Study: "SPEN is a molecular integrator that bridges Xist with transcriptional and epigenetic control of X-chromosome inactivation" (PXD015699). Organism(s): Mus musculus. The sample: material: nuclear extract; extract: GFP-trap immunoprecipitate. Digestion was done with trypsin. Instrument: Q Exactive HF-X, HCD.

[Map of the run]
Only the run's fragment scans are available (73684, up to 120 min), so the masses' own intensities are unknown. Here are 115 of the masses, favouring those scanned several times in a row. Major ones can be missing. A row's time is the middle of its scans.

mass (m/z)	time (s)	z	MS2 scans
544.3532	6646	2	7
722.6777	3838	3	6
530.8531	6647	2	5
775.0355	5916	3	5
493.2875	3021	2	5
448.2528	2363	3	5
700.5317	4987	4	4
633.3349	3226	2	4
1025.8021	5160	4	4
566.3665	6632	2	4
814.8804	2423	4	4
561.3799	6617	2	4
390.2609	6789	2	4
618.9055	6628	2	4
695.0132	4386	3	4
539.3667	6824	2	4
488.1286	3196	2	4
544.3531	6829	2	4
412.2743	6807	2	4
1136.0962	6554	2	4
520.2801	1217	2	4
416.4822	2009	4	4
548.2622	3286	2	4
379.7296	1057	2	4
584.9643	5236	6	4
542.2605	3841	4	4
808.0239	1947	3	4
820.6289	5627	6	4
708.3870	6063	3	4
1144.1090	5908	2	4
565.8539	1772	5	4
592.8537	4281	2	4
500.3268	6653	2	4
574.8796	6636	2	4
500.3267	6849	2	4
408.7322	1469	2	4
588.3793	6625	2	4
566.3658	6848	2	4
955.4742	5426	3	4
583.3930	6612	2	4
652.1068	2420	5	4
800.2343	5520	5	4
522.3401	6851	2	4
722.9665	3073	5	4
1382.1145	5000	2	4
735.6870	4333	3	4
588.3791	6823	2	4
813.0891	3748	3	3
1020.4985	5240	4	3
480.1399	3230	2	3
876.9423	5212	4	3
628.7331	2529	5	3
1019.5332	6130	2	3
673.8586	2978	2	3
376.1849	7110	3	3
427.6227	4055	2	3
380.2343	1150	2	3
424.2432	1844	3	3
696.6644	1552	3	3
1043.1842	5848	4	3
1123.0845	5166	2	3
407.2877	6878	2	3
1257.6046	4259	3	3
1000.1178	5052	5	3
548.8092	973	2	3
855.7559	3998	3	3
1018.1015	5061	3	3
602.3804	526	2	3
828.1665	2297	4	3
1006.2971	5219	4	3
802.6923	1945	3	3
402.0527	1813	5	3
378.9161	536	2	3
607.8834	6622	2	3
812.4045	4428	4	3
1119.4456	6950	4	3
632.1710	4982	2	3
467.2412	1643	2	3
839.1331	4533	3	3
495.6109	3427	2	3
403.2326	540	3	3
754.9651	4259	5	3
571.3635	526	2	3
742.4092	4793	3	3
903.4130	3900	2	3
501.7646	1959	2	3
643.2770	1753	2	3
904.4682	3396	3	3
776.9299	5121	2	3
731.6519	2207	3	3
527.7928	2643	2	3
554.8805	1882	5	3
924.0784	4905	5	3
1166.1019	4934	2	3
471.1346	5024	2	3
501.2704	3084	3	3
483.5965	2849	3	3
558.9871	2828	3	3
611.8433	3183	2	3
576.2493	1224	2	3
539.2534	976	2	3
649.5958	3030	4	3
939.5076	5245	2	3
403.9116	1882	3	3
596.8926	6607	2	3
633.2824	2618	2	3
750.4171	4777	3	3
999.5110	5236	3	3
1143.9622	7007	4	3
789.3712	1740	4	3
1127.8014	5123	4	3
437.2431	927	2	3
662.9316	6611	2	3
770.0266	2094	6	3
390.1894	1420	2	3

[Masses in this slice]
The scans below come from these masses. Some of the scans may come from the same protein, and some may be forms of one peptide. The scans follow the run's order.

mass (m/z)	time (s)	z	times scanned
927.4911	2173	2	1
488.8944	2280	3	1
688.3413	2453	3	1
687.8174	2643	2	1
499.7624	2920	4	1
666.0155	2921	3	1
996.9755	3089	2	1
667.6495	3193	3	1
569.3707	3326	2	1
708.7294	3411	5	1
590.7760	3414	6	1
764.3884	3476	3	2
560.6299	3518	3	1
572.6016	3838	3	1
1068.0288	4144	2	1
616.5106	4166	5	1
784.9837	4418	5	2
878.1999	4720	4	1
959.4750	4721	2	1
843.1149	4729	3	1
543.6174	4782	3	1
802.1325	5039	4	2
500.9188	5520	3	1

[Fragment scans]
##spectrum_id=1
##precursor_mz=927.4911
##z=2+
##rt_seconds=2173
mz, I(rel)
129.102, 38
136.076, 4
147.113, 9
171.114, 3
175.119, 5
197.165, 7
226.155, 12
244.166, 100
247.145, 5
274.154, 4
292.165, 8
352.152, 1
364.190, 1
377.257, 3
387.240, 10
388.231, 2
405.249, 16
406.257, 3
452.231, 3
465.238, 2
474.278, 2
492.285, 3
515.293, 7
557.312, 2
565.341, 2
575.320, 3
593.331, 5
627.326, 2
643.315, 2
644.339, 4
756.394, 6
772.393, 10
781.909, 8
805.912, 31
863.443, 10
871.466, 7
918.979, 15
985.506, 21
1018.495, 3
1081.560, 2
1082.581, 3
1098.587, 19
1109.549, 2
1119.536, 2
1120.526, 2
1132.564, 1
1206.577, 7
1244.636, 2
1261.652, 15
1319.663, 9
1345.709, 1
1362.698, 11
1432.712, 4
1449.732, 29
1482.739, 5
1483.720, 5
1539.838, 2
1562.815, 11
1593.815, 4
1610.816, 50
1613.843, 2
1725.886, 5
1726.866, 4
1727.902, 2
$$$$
Peak labels:
147.113 y1 +K
244.166 y2 +P
515.293 y4 +RD
644.339 y5 +E
772.393 y6 +Q
871.466 y7 +V
985.506 y8 +N
1098.587 y9 +I
1261.652 y10 +Y
1362.698 y11 +T
1449.732 y12 +S
1562.815 y13 +I
781.909 y13²⁺
1725.886 y14 +Y
863.443 y14²⁺
292.165 b2 +KY
405.249 b3 +I
492.285 b4 +S
593.331 b5 +T
756.394 b6 +Y
1082.581 b9 +INV
1610.816 b13
805.912 b13²⁺
129.102 y1-H2O
226.155 y2-H2O
1081.560 y9-NH3
1244.636 y10-NH3
1432.712 y12-NH3
274.154 b2-H2O
387.240 b3-H2O
575.320 b5-H2O
377.257 a3
918.979 precursor-NH3²⁺
352.152 STY internal
465.238 YIST internal
136.076 Y immonium
Interpretation: KYISTYINVQERDPK, firm, 99%

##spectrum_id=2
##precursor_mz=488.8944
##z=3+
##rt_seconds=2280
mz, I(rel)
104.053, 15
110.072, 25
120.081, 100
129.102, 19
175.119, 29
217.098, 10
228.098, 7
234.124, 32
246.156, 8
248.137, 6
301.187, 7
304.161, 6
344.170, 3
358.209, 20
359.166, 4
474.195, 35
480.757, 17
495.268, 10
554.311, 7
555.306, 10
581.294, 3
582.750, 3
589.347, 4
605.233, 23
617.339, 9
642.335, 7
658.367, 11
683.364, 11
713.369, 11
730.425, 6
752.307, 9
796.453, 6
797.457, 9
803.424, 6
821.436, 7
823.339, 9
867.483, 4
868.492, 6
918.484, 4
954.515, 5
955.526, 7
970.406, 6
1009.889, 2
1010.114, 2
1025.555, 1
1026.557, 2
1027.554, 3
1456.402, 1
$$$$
Peak labels:
301.187 y3 +PGK
358.209 y4 +G
495.268 y5 +H
248.137 y5²⁺
642.335 y6 +F
713.369 y7 +A
359.166 b3 +RSD
474.195 b4 +D
605.233 b5 +M
752.307 b6 +F
823.339 b7 +A
970.406 b8 +F
582.750 b10²⁺ +HG
129.102 y1-H2O
104.053 M immonium
110.072 H immonium
120.081 F immonium
Interpretation: RSDDMFAFHGPGK, firm, 99%

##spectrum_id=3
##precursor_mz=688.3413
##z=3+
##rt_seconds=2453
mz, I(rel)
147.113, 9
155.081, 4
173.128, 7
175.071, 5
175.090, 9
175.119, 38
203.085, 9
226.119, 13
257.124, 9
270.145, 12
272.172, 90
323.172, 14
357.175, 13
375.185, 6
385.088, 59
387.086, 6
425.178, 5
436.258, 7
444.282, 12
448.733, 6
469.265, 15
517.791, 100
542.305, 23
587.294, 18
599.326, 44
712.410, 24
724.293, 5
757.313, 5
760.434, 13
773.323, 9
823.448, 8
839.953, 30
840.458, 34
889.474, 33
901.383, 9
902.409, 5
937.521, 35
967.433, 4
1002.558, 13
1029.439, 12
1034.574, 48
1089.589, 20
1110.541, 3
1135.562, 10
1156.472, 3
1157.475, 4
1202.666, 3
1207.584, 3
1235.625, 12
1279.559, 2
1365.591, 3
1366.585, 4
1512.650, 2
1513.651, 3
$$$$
Peak labels:
175.119 y1 +R
542.305 y6
599.326 y7 +G
712.410 y8 +L
937.521 y10 +PQ
469.265 y10²⁺
1034.574 y11 +P
517.791 y11²⁺
203.085 b2 +MA
773.323 b8
901.383 b9 +Q
1029.439 b10 +Q
823.448 y9-NH3
175.090 a2
155.081 GP internal
226.119 QP internal
257.124 QQ internal
323.172 QPP internal
436.258 PPQL internal
Interpretation: MAEGGQAQQQPPQLGPGAAAR, firm, 99%

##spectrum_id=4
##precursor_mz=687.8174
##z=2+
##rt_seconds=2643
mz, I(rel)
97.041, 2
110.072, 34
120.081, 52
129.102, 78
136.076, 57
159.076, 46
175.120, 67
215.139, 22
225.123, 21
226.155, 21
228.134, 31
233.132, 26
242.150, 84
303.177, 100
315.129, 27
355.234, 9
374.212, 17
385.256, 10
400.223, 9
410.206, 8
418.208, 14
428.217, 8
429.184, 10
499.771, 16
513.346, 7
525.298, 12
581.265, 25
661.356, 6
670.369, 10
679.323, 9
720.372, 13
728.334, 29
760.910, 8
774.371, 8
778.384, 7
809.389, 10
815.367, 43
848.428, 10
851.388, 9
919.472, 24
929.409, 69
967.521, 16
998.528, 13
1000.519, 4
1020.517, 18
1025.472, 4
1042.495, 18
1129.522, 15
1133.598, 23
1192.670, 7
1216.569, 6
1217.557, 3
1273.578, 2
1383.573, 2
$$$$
Peak labels:
175.120 y1 +R
303.177 y2 +Q
418.208 y3 +D
581.265 y4 +Y
728.334 y5 +F
815.367 y6 +S
929.409 y7 +N
1042.495 y8 +L
1129.522 y9 +S
1216.569 y10 +S
1273.578 y11 +G
159.076 b2 +TG
1025.472 y8-NH3
315.129 b4-H2O
428.217 b5-H2O
228.134 LN internal
120.081 F immonium
136.076 Y immonium
Interpretation: TGSSLNSFYDQR, firm, 99%

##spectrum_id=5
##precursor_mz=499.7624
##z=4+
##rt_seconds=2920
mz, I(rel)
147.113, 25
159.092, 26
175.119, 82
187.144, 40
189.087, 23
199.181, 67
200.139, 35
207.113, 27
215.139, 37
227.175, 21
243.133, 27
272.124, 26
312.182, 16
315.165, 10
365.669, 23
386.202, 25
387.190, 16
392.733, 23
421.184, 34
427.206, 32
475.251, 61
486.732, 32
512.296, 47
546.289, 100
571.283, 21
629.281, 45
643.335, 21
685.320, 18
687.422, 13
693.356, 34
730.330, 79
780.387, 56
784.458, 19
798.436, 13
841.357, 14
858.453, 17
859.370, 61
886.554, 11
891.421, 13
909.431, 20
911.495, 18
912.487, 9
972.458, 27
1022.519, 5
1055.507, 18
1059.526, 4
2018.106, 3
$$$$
Peak labels:
175.119 y1 +R
427.206 y3 +HD
629.281 y5 +MA
730.330 y6 +T
365.669 y6²⁺
859.370 y7 +E
972.458 y8 +L
486.732 y8²⁺
227.175 b2 +LI
911.495 b9
841.357 y7-H2O
421.184 y7-H2O²⁺
199.181 a2
315.165 KGE internal
386.202 KGEA internal
Interpretation: LIKGEAGQNLLETMAHDR, good, 90%

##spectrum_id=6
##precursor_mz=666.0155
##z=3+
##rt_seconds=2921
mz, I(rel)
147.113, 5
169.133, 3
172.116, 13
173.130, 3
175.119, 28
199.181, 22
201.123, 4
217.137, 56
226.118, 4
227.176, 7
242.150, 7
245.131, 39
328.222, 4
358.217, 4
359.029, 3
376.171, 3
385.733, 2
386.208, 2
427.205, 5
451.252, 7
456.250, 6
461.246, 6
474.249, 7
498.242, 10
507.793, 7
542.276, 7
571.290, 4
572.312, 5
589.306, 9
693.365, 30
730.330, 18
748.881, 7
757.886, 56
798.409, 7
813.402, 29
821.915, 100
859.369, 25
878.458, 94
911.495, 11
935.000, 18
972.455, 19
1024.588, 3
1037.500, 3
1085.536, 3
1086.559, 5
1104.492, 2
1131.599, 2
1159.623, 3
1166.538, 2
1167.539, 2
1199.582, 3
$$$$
Same neutral mass as scan 5, in a different charge state and at about the same time. Recurring here: scan 5's b2, b9, y1, y3, y6, y7 and y8.
Peak labels:
175.119 y1 +R
427.205 y3 +HD
498.242 y4 +A
730.330 y6 +TM
859.369 y7 +E
972.455 y8 +L
1085.536 y9 +L
1199.582 y10 +N
227.176 b2 +LI
911.495 b9
456.250 b9²⁺
1024.588 b10 +L
169.133 b3-H2O²⁺
199.181 a2
Interpretation: LIKGEAGQNLLETMAHDR, firm, 99%
Further peaks fit a co-eluting peptide: KNGVQAMVEFDSVQSAQR, 3+, precursor 665.33. Ions: y4 461.246, y5 589.306, y9 1037.500, y10 1166.538

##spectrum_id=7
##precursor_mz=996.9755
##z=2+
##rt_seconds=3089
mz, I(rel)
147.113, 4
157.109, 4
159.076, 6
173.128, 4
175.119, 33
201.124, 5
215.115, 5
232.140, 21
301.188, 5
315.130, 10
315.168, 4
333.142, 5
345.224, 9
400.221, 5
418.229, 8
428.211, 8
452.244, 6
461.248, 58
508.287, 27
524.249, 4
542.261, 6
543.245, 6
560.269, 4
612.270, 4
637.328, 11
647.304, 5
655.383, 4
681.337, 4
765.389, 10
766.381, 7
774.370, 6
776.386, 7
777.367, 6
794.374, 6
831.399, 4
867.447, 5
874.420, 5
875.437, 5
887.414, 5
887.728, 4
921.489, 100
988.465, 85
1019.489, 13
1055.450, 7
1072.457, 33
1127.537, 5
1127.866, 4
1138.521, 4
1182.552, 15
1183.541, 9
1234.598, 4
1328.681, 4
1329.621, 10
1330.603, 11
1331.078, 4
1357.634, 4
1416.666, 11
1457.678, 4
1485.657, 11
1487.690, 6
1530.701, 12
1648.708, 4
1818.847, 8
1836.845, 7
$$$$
Relative to scan 4, the neutral mass is about 618.32 Da heavier. The peaks in common include scan 4's b2 and y1. Moved by the same mass: scan 4's y2 to 921.489 (y7 here).
Peak labels:
175.119 y1 +R
232.140 y2 +G
345.224 y3 +I
508.287 y4 +Y
637.328 y5 +E
921.489 y7 +QR
774.370 y12²⁺
874.420 y14²⁺ +SL
159.076 b2 +TG
333.142 b4 +SS
560.269 b6 +LN
647.304 b7 +S
794.374 b8 +F
1072.457 b10 +YD
1485.657 b13 +QRE
1648.708 b14 +Y
1818.847 b16 +IG
157.109 y1-H2O
215.115 y2-NH3
1019.489 y8-NH3
1182.552 y9-NH3
1329.621 y10-NH3
1416.666 y11-NH3
1530.701 y12-NH3
315.130 b4-H2O
428.211 b5-H2O
542.261 b6-H2O
543.245 b6-NH3
1055.450 b10-NH3
988.465 precursor-NH3²⁺
173.128 SL-CO internal
201.124 SL internal
315.168 SLN internal
Interpretation: TGSSLNSFYDQREYIGR, firm, 99%

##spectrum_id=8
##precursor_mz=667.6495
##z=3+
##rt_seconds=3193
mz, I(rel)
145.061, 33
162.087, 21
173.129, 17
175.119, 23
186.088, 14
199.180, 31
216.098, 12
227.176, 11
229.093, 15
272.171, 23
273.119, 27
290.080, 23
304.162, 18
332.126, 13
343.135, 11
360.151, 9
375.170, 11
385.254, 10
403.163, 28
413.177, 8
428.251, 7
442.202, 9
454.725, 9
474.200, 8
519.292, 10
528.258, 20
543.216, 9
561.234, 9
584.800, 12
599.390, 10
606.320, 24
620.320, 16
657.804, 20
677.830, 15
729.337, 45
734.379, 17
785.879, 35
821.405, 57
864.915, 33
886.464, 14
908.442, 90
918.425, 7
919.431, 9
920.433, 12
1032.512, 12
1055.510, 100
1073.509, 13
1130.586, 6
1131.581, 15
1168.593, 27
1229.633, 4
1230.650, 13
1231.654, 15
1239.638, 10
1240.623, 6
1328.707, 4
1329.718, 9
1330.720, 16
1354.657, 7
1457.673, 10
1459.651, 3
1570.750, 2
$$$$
Peak labels:
175.119 y1 +R
304.162 y2 +E
519.292 y4 +SK
606.320 y5 +S
734.379 y6 +Q
821.405 y7 +S
908.442 y8 +S
454.725 y8²⁺
1055.510 y9 +F
528.258 y9²⁺
1168.593 y10 +L
584.800 y10²⁺
1239.638 y11 +A
620.320 y11²⁺
1354.657 y12 +D
677.830 y12²⁺
1457.673 y13 +C
729.337 y13²⁺
1570.750 y14 +L
785.879 y14²⁺
864.915 y16²⁺ +SA
145.061 b2 +SG
273.119 b3 +Q
360.151 b4 +S
920.433 y17-NH3²⁺
413.177 b5-H2O
186.088 GQ internal
216.098 QS internal
290.080 CDA internal
332.126 LCD internal
375.170 SALC internal
403.163 ALCD internal
Interpretation: SGQSALCDALFSSQSSKER, firm, 99%

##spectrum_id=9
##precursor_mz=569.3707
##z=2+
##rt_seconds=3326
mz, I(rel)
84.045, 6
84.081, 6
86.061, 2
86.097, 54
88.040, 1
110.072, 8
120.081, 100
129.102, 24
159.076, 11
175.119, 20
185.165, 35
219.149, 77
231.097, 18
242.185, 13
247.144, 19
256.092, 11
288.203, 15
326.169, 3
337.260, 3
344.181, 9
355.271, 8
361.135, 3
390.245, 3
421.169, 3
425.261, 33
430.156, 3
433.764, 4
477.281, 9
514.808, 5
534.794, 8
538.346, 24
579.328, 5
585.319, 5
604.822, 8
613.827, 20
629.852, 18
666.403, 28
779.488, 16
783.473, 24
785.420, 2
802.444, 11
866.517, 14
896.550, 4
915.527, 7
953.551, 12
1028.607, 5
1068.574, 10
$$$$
Peak labels:
175.119 y1 +R
288.203 y2 +L
783.473 y7
896.550 y8 +I
242.185 b2 +IK
355.271 b3 +I
337.260 b3-H2O
84.081 K-NH3 immonium
86.097 L/I immonium
Interpretation: IKIPIPTSLR, good, 90%

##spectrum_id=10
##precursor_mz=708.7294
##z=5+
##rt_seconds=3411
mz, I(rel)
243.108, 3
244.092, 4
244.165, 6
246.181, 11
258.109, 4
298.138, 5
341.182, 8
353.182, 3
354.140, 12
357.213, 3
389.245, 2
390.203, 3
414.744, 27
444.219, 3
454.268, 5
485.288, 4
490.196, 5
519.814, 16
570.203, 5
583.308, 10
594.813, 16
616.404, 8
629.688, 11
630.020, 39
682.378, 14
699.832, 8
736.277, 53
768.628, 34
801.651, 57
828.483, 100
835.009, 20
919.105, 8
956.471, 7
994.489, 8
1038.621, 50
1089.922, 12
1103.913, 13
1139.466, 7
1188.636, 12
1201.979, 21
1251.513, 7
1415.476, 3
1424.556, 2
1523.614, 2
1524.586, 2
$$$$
Peak labels:
246.181 y2 +VK
616.404 y5 +KIE
828.483 y7 +PD
414.744 y7²⁺
1038.621 y9 +PL
519.814 y9²⁺
354.140 b3 +SHE
490.196 b10²⁺
1103.913 b21²⁺
736.277 b21³⁺
768.628 b22³⁺ +P
1201.979 b23²⁺ +V
801.651 b23³⁺
1251.513 b24²⁺ +V
357.213 y3-H2O
341.182 PDK internal
454.268 LPDK internal
583.308 PDKIE internal
682.378 PDKIEV internal
Interpretation: SHETDGGSAHGDEEDDGPHFEPVVPLPDKIEVK, good, 90%

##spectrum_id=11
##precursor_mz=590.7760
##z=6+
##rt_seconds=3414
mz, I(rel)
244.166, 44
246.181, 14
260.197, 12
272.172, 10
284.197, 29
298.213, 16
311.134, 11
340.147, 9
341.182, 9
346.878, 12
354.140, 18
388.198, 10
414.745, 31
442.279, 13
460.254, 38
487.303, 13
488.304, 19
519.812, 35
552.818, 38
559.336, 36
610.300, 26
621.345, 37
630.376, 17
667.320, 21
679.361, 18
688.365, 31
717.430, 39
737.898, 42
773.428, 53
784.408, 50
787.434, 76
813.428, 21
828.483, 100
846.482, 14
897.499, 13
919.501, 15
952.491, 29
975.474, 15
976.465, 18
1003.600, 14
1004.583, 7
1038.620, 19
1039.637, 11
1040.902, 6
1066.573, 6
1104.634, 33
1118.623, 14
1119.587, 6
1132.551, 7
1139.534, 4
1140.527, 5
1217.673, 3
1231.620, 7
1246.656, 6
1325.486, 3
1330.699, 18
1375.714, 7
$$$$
Same neutral mass as scan 10, at another charge and at about the same time. The peaks in common include scan 10's b3, y2, y7, y7²⁺, y9 and y9²⁺.
Peak labels:
246.181 y2 +VK
488.304 y4 +IE
828.483 y7 +PDK
414.745 y7²⁺
1038.620 y9 +PL
519.812 y9²⁺
346.878 y9³⁺
354.140 b3 +SHE
341.182 PDK internal
Interpretation: SHETDGGSAHGDEEDDGPHFEPVVPLPDKIEVK, tentative, 60%; none of these, tentative, 40%

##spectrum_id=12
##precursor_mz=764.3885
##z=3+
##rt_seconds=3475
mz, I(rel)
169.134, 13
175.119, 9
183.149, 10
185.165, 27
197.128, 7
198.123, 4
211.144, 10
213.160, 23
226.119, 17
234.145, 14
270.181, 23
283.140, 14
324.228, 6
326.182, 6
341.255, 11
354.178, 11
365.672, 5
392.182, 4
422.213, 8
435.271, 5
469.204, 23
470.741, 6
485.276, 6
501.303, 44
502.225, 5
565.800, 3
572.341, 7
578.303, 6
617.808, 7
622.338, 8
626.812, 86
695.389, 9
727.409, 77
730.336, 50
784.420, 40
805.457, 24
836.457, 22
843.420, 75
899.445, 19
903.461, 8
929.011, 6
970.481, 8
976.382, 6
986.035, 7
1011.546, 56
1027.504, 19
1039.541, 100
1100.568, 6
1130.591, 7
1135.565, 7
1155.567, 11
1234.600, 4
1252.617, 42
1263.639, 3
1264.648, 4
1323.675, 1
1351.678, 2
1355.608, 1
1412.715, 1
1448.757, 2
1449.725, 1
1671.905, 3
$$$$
Peak labels:
234.145 y2 +SK
501.303 y5 +PGL
784.420 y8 +GPE
899.445 y9 +D
970.481 y10 +A
1027.504 y11 +G
1155.567 y13 +GA
1252.617 y14 +P
626.812 y14²⁺
1351.678 y15 +V
502.225 b4
730.336 b6 +VE
365.672 b6²⁺
843.420 b7 +L
422.213 b7²⁺
470.741 b8²⁺ +P
1039.541 b9 +V
1264.648 b12 +PGA
1234.600 y14-H2O
617.808 y14-H2O²⁺
1011.546 a9
169.134 PV-CO internal
183.149 LP-CO internal
197.128 PV internal
211.144 LP internal
226.119 PGA internal
283.140 PGAG internal
354.178 PGAGA internal
469.204 PGAGAD internal
Interpretation: RESEVELPVPGAGADGPEPGLSK, firm, 99%

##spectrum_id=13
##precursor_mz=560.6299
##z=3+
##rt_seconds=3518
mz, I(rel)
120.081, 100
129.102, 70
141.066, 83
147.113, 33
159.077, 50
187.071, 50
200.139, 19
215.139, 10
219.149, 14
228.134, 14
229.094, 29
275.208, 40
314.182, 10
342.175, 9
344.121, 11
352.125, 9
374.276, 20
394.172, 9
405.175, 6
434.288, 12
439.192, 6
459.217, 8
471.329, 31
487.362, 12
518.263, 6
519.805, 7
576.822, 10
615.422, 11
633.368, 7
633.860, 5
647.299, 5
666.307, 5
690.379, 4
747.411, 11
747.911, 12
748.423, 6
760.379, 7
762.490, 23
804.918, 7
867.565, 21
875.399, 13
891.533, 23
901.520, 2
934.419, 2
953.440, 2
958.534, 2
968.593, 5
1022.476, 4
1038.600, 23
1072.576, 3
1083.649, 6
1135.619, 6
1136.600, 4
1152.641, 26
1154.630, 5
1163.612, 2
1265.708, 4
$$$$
Peak labels:
147.113 y1 +K
275.208 y2 +K
374.276 y3 +V
487.362 y4 +I
615.422 y5 +Q
762.490 y6 +F
891.533 y7 +E
1038.600 y8 +F
519.805 y8²⁺
1152.641 y9 +N
576.822 y9²⁺
1265.708 y10 +L
633.368 y10²⁺
690.379 y11²⁺ +N
747.411 y13²⁺ +GG
804.918 y14²⁺ +D
187.071 b2 +AD
129.102 y1-H2O
1135.619 y9-NH3
159.077 a2
200.139 NL-CO internal
228.134 NL internal
229.094 GGN internal
342.175 NLN internal
344.121 DGGN internal
405.175 EFQ internal
518.263 EFQI internal
120.081 F immonium
747.911 y13²⁺ M+1
Interpretation: ADGGNLNFEFQIVKK, firm, 99%

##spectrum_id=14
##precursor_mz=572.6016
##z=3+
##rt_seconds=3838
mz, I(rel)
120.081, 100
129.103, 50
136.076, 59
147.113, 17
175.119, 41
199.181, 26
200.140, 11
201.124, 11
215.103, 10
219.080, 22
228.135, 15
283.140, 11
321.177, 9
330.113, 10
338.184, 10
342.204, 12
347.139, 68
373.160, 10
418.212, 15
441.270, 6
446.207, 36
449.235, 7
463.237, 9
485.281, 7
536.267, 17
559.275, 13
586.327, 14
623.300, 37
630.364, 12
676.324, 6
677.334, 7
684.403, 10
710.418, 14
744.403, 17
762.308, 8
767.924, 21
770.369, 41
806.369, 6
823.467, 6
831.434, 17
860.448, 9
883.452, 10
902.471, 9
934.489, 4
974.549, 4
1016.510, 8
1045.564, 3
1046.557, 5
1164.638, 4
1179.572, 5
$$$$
Relative to scan 8, this peptide measures about 285.14 Da lighter. Moved by the same mass: that scan's y5 to 321.177 (y3 here), y6 to 449.235 (y4 here), y7 to 536.267 (y5 here), y8 to 623.300 (y6 here), y9 to 770.369 (y7 here).
Peak labels:
147.113 y1 +K
321.177 y3 +SS
449.235 y4 +Q
536.267 y5 +S
623.300 y6 +S
770.369 y7 +F
883.452 y8 +L
762.308 b8
129.103 y1-H2O
806.369 y16-NH3²⁺
120.081 F immonium
Interpretation: SGQSALCDALFSSQSSK, firm, 99%

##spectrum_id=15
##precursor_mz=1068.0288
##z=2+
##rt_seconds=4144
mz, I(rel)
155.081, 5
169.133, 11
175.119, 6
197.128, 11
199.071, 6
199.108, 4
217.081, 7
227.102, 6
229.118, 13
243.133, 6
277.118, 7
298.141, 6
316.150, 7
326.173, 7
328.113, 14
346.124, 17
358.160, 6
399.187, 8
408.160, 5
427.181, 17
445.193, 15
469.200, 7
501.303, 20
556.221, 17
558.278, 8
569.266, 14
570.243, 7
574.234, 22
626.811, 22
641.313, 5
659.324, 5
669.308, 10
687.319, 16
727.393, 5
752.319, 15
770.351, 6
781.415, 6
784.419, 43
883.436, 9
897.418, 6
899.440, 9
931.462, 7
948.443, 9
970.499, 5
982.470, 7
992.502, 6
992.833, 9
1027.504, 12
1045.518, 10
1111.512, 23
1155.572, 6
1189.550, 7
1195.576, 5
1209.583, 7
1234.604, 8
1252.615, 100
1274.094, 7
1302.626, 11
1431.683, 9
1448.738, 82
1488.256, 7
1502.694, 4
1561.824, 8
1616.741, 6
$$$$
Relative to scan 12, the neutral mass is about 156.10 Da lighter. The peaks in common include scan 12's y5, y8, y9, y11, y13, y14 and y14²⁺. Moved by the same mass: scan 12's b4 to 346.124 (b3 here), b6 to 574.234 (b5 here), b7 to 687.319 (b6 here), b9 to 883.436 (b8 here).
Peak labels:
501.303 y5
727.393 y7 +PE
784.419 y8 +G
899.440 y9 +D
1027.504 y11 +GA
1155.572 y13 +GA
1252.615 y14 +P
626.811 y14²⁺
1448.738 y16 +PV
1561.824 y17 +L
781.415 y17²⁺
217.081 b2 +ES
346.124 b3 +E
445.193 b4 +V
574.234 b5 +E
687.319 b6 +L
883.436 b8 +PV
1234.604 y14-H2O
199.071 b2-H2O
328.113 b3-H2O
427.181 b4-H2O
556.221 b5-H2O
669.308 b6-H2O
1616.741 b17-H2O
659.324 a6
155.081 PG internal
169.133 PV-CO internal
197.128 PV internal
199.108 PE-CO internal
227.102 PE internal
229.118 EV internal
243.133 EL internal
298.141 SEV-H2O internal
316.150 SEV internal
358.160 EVE internal
469.200 PGAGAD internal
Interpretation: ESEVELPVPGAGADGPEPGLSK, firm, 99%

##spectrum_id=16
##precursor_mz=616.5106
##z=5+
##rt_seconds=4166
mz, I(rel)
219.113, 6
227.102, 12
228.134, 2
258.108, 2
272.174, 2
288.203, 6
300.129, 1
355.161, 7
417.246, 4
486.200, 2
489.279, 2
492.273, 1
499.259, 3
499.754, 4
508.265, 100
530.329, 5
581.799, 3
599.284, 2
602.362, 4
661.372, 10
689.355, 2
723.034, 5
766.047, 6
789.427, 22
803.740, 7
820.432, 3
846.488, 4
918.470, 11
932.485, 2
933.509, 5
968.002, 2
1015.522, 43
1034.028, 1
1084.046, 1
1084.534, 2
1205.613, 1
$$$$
Peak labels:
489.279 y4
602.362 y5 +L
846.488 y7 +ML
492.273 y8²⁺ +H
932.485 y16²⁺
968.002 y17²⁺ +A
689.355 y18³⁺ +M
1084.046 y19²⁺ +T
723.034 y19³⁺
766.047 y20³⁺ +E
803.740 y21³⁺ +L
258.108 b3 +GEA
Interpretation: GEAGQNLLETMAHDRLSQSGHMLLNLSR, good, 90%
Further peaks fit a co-eluting peptide: AFPEQMLELR, 2+, precursor 617.32. Ions: b2 219.113, y2 288.203, y3 417.246, y4 530.329, y5 661.372, y6 789.427, y7 918.470, y8 1015.522

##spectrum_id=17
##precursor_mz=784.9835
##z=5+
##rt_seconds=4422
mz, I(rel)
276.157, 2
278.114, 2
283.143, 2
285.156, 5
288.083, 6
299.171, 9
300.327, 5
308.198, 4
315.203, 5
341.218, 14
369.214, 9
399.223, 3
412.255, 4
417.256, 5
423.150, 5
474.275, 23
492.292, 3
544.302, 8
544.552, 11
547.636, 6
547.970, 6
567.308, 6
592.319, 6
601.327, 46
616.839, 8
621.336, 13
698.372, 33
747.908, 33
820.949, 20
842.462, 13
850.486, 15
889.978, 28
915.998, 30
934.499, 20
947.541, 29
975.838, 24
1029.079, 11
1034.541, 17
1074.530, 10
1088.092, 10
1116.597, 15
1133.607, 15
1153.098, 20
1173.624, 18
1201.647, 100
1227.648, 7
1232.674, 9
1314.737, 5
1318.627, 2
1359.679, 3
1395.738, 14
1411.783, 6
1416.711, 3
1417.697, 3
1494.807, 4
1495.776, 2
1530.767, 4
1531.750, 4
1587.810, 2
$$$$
Peak labels:
850.486 y8
947.541 y9 +P
474.275 y9²⁺
820.949 y15²⁺
547.636 y15³⁺
288.083 b3 +GDD
547.970 y15³⁺ M+1
Interpretation: GDDYFNYNVQQTSTNPPLPEPGYFTKPPLVAHASR, tentative, 60%; none of these, tentative, 40%

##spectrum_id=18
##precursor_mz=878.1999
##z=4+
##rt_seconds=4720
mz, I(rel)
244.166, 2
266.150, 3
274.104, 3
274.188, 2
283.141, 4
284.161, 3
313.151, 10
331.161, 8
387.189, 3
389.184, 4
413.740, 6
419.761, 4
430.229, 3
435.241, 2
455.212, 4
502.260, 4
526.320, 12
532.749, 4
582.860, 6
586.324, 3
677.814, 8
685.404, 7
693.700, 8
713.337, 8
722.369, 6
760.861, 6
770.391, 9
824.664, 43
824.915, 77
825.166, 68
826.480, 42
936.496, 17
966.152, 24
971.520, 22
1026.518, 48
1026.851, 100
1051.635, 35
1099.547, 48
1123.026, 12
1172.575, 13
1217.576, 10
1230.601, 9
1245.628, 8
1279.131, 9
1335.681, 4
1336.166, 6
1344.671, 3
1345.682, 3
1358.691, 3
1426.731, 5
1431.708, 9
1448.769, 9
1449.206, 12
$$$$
Peak labels:
826.480 y7
413.740 y7²⁺
1051.635 y9 +PK
526.320 y9²⁺
582.860 y10²⁺ +L
971.520 y17²⁺
693.700 y18³⁺ +H
1245.628 b12
1431.708 b13 +W
1426.731 y24-NH3²⁺
Interpretation: LTPNAGSDRSFVWHALDYADELPKPEQLAIR, tentative, 60%; none of these, tentative, 40%

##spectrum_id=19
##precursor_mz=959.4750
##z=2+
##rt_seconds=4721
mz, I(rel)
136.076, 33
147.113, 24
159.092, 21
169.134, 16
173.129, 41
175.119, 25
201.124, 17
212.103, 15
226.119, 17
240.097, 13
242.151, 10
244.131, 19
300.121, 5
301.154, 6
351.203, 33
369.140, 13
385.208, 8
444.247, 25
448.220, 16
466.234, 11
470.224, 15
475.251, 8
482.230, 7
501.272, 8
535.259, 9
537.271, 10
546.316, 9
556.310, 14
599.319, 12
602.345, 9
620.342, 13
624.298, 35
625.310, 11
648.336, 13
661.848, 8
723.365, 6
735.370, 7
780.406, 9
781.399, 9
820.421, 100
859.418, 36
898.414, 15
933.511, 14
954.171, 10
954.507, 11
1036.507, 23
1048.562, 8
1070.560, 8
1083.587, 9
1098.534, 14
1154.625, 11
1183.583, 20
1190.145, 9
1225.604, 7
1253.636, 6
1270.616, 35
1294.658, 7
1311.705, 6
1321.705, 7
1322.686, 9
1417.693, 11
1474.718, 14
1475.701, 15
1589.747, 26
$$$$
Peak labels:
147.113 y1 +K
351.203 y3 +GF
466.234 y4 +D
537.271 y5 +A
624.298 y6 +S
723.365 y7 +V
820.421 y8 +P
933.511 y9 +I
1036.507 y10 +C
1183.583 y11 +F
1270.616 y12 +S
1417.693 y13 +F
1474.718 y14 +G
1589.747 y15 +D
859.418 y16²⁺ +K
201.124 b2 +SI
444.247 b4 +KD
501.272 b5 +G
648.336 b6 +F
735.370 b7 +S
1098.534 b10 +FCI
1294.658 b12 +PV
448.220 y4-H2O
173.129 a2
620.342 a6
244.131 KD internal
301.154 KDG internal
470.224 PVSAD internal
Interpretation: SIKDGFSFCIPVSADGFK, firm, 99%

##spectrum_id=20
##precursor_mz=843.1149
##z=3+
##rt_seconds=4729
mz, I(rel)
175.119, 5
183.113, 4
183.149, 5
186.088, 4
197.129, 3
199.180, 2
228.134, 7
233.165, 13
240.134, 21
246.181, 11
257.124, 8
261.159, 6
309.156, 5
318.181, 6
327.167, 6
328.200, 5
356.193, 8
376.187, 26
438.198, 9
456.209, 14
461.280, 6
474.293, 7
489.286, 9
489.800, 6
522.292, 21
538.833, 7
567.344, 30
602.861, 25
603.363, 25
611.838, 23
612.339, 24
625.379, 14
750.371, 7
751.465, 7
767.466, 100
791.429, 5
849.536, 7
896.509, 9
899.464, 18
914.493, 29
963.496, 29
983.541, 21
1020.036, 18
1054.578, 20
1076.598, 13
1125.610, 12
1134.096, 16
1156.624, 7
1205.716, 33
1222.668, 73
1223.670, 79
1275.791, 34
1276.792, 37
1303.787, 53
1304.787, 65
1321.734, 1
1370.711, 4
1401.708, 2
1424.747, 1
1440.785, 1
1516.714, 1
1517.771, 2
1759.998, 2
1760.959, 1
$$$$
Peak labels:
175.119 y1 +R
751.465 y6
791.429 y13²⁺
899.464 y15²⁺ +SE
963.496 y16²⁺ +Q
1020.036 y17²⁺ +I
1134.096 y19²⁺ +DL
261.159 b2 +LF
376.187 b3 +D
233.165 a2
Interpretation: LFDLIQSELYARPDDIHVNIR, good, 90%
Further peaks fit a co-eluting peptide: GVAGALRPLLQGAVPAASEPPVLDVK, 3+, precursor 842.49. Ions: b3 228.134, y2 246.181, b5 356.193, y4 474.293, b7 625.379, y7 767.466, y8 896.509, y9 983.541, y10 1054.578, y11 1125.610, y12 1222.668, b14 1303.787, y13 1321.734

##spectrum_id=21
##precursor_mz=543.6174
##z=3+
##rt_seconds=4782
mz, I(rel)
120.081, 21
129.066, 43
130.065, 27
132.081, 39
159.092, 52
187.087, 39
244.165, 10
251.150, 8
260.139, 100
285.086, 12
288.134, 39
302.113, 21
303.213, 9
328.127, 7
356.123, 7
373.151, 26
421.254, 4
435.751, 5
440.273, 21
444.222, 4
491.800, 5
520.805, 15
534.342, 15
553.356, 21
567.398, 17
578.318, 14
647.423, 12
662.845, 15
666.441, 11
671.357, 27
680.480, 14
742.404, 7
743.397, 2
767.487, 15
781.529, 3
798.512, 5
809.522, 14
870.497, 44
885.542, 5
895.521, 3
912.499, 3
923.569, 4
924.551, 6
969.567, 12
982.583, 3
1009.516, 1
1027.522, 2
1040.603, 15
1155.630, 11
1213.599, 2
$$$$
Peak labels:
303.213 y2 +RK
440.273 y3 +H
553.356 y4 +I
666.441 y5 +L
767.487 y6 +T
870.497 y7 +C
435.751 y7²⁺
969.567 y8 +V
1040.603 y9 +A
520.805 y9²⁺
1155.630 y10 +D
578.318 y10²⁺
671.357 y11²⁺ +W
288.134 b2 +TW
662.845 y11-NH3²⁺
260.139 a2
251.150 IH internal
302.113 WD internal
373.151 WDA internal
159.092 W immonium
Interpretation: TWWDAVCTLIHRK, firm, 99%

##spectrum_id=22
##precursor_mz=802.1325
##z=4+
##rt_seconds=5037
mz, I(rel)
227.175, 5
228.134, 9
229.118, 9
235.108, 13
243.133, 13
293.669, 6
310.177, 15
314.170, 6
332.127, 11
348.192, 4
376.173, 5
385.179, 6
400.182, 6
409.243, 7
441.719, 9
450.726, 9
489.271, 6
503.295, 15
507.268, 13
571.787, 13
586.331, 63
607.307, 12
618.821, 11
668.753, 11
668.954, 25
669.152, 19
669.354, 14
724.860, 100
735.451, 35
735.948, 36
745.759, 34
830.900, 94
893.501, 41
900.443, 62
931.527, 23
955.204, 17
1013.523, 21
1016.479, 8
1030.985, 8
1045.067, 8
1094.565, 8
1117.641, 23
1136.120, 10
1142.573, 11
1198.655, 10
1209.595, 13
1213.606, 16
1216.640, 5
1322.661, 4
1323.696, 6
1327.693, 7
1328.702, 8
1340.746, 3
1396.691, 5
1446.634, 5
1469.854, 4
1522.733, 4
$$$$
Peak labels:
503.295 y5
618.821 y11²⁺
724.860 y13²⁺ +PD
830.900 y15²⁺ +PD
235.108 b2 +SF
348.192 b3 +L
228.134 GAV internal
400.182 LGND internal
Interpretation: SFLGNDDIGNLDGQVPDPDDLARYDTGAVR, tentative, 60%; none of these, tentative, 40%

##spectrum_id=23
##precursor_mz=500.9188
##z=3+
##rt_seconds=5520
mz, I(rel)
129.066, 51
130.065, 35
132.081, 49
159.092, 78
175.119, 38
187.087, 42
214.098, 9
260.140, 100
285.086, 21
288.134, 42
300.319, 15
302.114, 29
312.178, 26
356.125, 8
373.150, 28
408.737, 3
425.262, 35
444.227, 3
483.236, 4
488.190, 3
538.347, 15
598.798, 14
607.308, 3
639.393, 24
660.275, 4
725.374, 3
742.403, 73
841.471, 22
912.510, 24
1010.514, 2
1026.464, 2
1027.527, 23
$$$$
Against scan 21, the neutral mass is about 128.10 Da lighter. Shared peaks include that scan's b2. Moved by the same mass: that scan's y2 to 175.119 (y1 here), y3 to 312.178 (y2 here), y4 to 425.262 (y3 here), y5 to 538.347 (y4 here), y6 to 639.393 (y5 here).
Peak labels:
175.119 y1 +R
312.178 y2 +H
425.262 y3 +I
538.347 y4 +L
639.393 y5 +T
742.403 y6 +C
841.471 y7 +V
912.510 y8 +A
1027.527 y9 +D
607.308 y10²⁺ +W
288.134 b2 +TW
660.275 b5 +WDA
725.374 y6-NH3
1010.514 y9-NH3
598.798 y10-NH3²⁺
260.140 a2
302.114 WD internal
373.150 WDA internal
488.190 WWD internal
159.092 W immonium
Interpretation: TWWDAVCTLIHR, firm, 99%

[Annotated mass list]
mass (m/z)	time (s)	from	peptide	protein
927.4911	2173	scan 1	KYISTYINVQERDPK	Ranbp2
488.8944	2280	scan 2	RSDDMFAFHGPGK	Ranbp2
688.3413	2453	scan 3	MAEGGQAQQQPPQLGPGAAAR	Rbfox2
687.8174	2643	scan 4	TGSSLNSFYDQR	Ranbp2
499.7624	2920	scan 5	LIKGEAGQNLLETMAHDR	Ranbp2
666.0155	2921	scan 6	LIKGEAGQNLLETMAHDR	Ranbp2
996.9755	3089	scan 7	TGSSLNSFYDQREYIGR	Ranbp2
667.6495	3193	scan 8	SGQSALCDALFSSQSSKER	Ranbp2
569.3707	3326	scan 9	IKIPIPTSLR	Mrpl14
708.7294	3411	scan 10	SHETDGGSAHGDEEDDGPHFEPVVPLPDKIEVK	Ranbp2
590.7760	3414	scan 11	SHETDGGSAHGDEEDDGPHFEPVVPLPDKIEVK (uncertain)	Ranbp2, if the peptide is right
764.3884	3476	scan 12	RESEVELPVPGAGADGPEPGLSK	Rbfox2
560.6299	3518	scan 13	ADGGNLNFEFQIVKK	Ranbp2
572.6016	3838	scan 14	SGQSALCDALFSSQSSK	Ranbp2
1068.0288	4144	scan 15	ESEVELPVPGAGADGPEPGLSK	Rbfox2
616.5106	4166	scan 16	GEAGQNLLETMAHDRLSQSGHMLLNLSR	Ranbp2
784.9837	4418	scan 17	GDDYFNYNVQQTSTNPPLPEPGYFTKPPLVAHASR (uncertain)	Ranbp2, if the peptide is right
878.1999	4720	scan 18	LTPNAGSDRSFVWHALDYADELPKPEQLAIR (uncertain)	Ranbp2, if the peptide is right
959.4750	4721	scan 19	SIKDGFSFCIPVSADGFK	Ranbp2
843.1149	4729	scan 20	LFDLIQSELYARPDDIHVNIR	Ranbp2
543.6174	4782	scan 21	TWWDAVCTLIHRK	Ranbp2
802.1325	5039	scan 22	SFLGNDDIGNLDGQVPDPDDLARYDTGAVR (uncertain)	Ranbp2, if the peptide is right
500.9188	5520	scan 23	TWWDAVCTLIHR	Ranbp2

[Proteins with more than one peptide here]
- Scans 1, 2, 4, 5, 6, 7, 8, 10, 13, 14, 16, 19, 20, 21 and 23: 14 peptides of E3 SUMO-protein ligase RanBP2 (Ranbp2, Q9ERU9). These scans cover residues 47-61, 150-170, 333-363, 380-398, 530-542, 585-601, 1121-1133, 1147-1179, 1331-1345 and 1719-1736 of its 3053 residues. Scans 11, 17, 18 and 22 may belong here too.
- Scans 3, 12 and 15: 3 peptides of RNA binding protein fox-1 homolog 2 (Rbfox2, Q8BP71). These scans cover residues 1-21 and 25-47 of its 449 residues.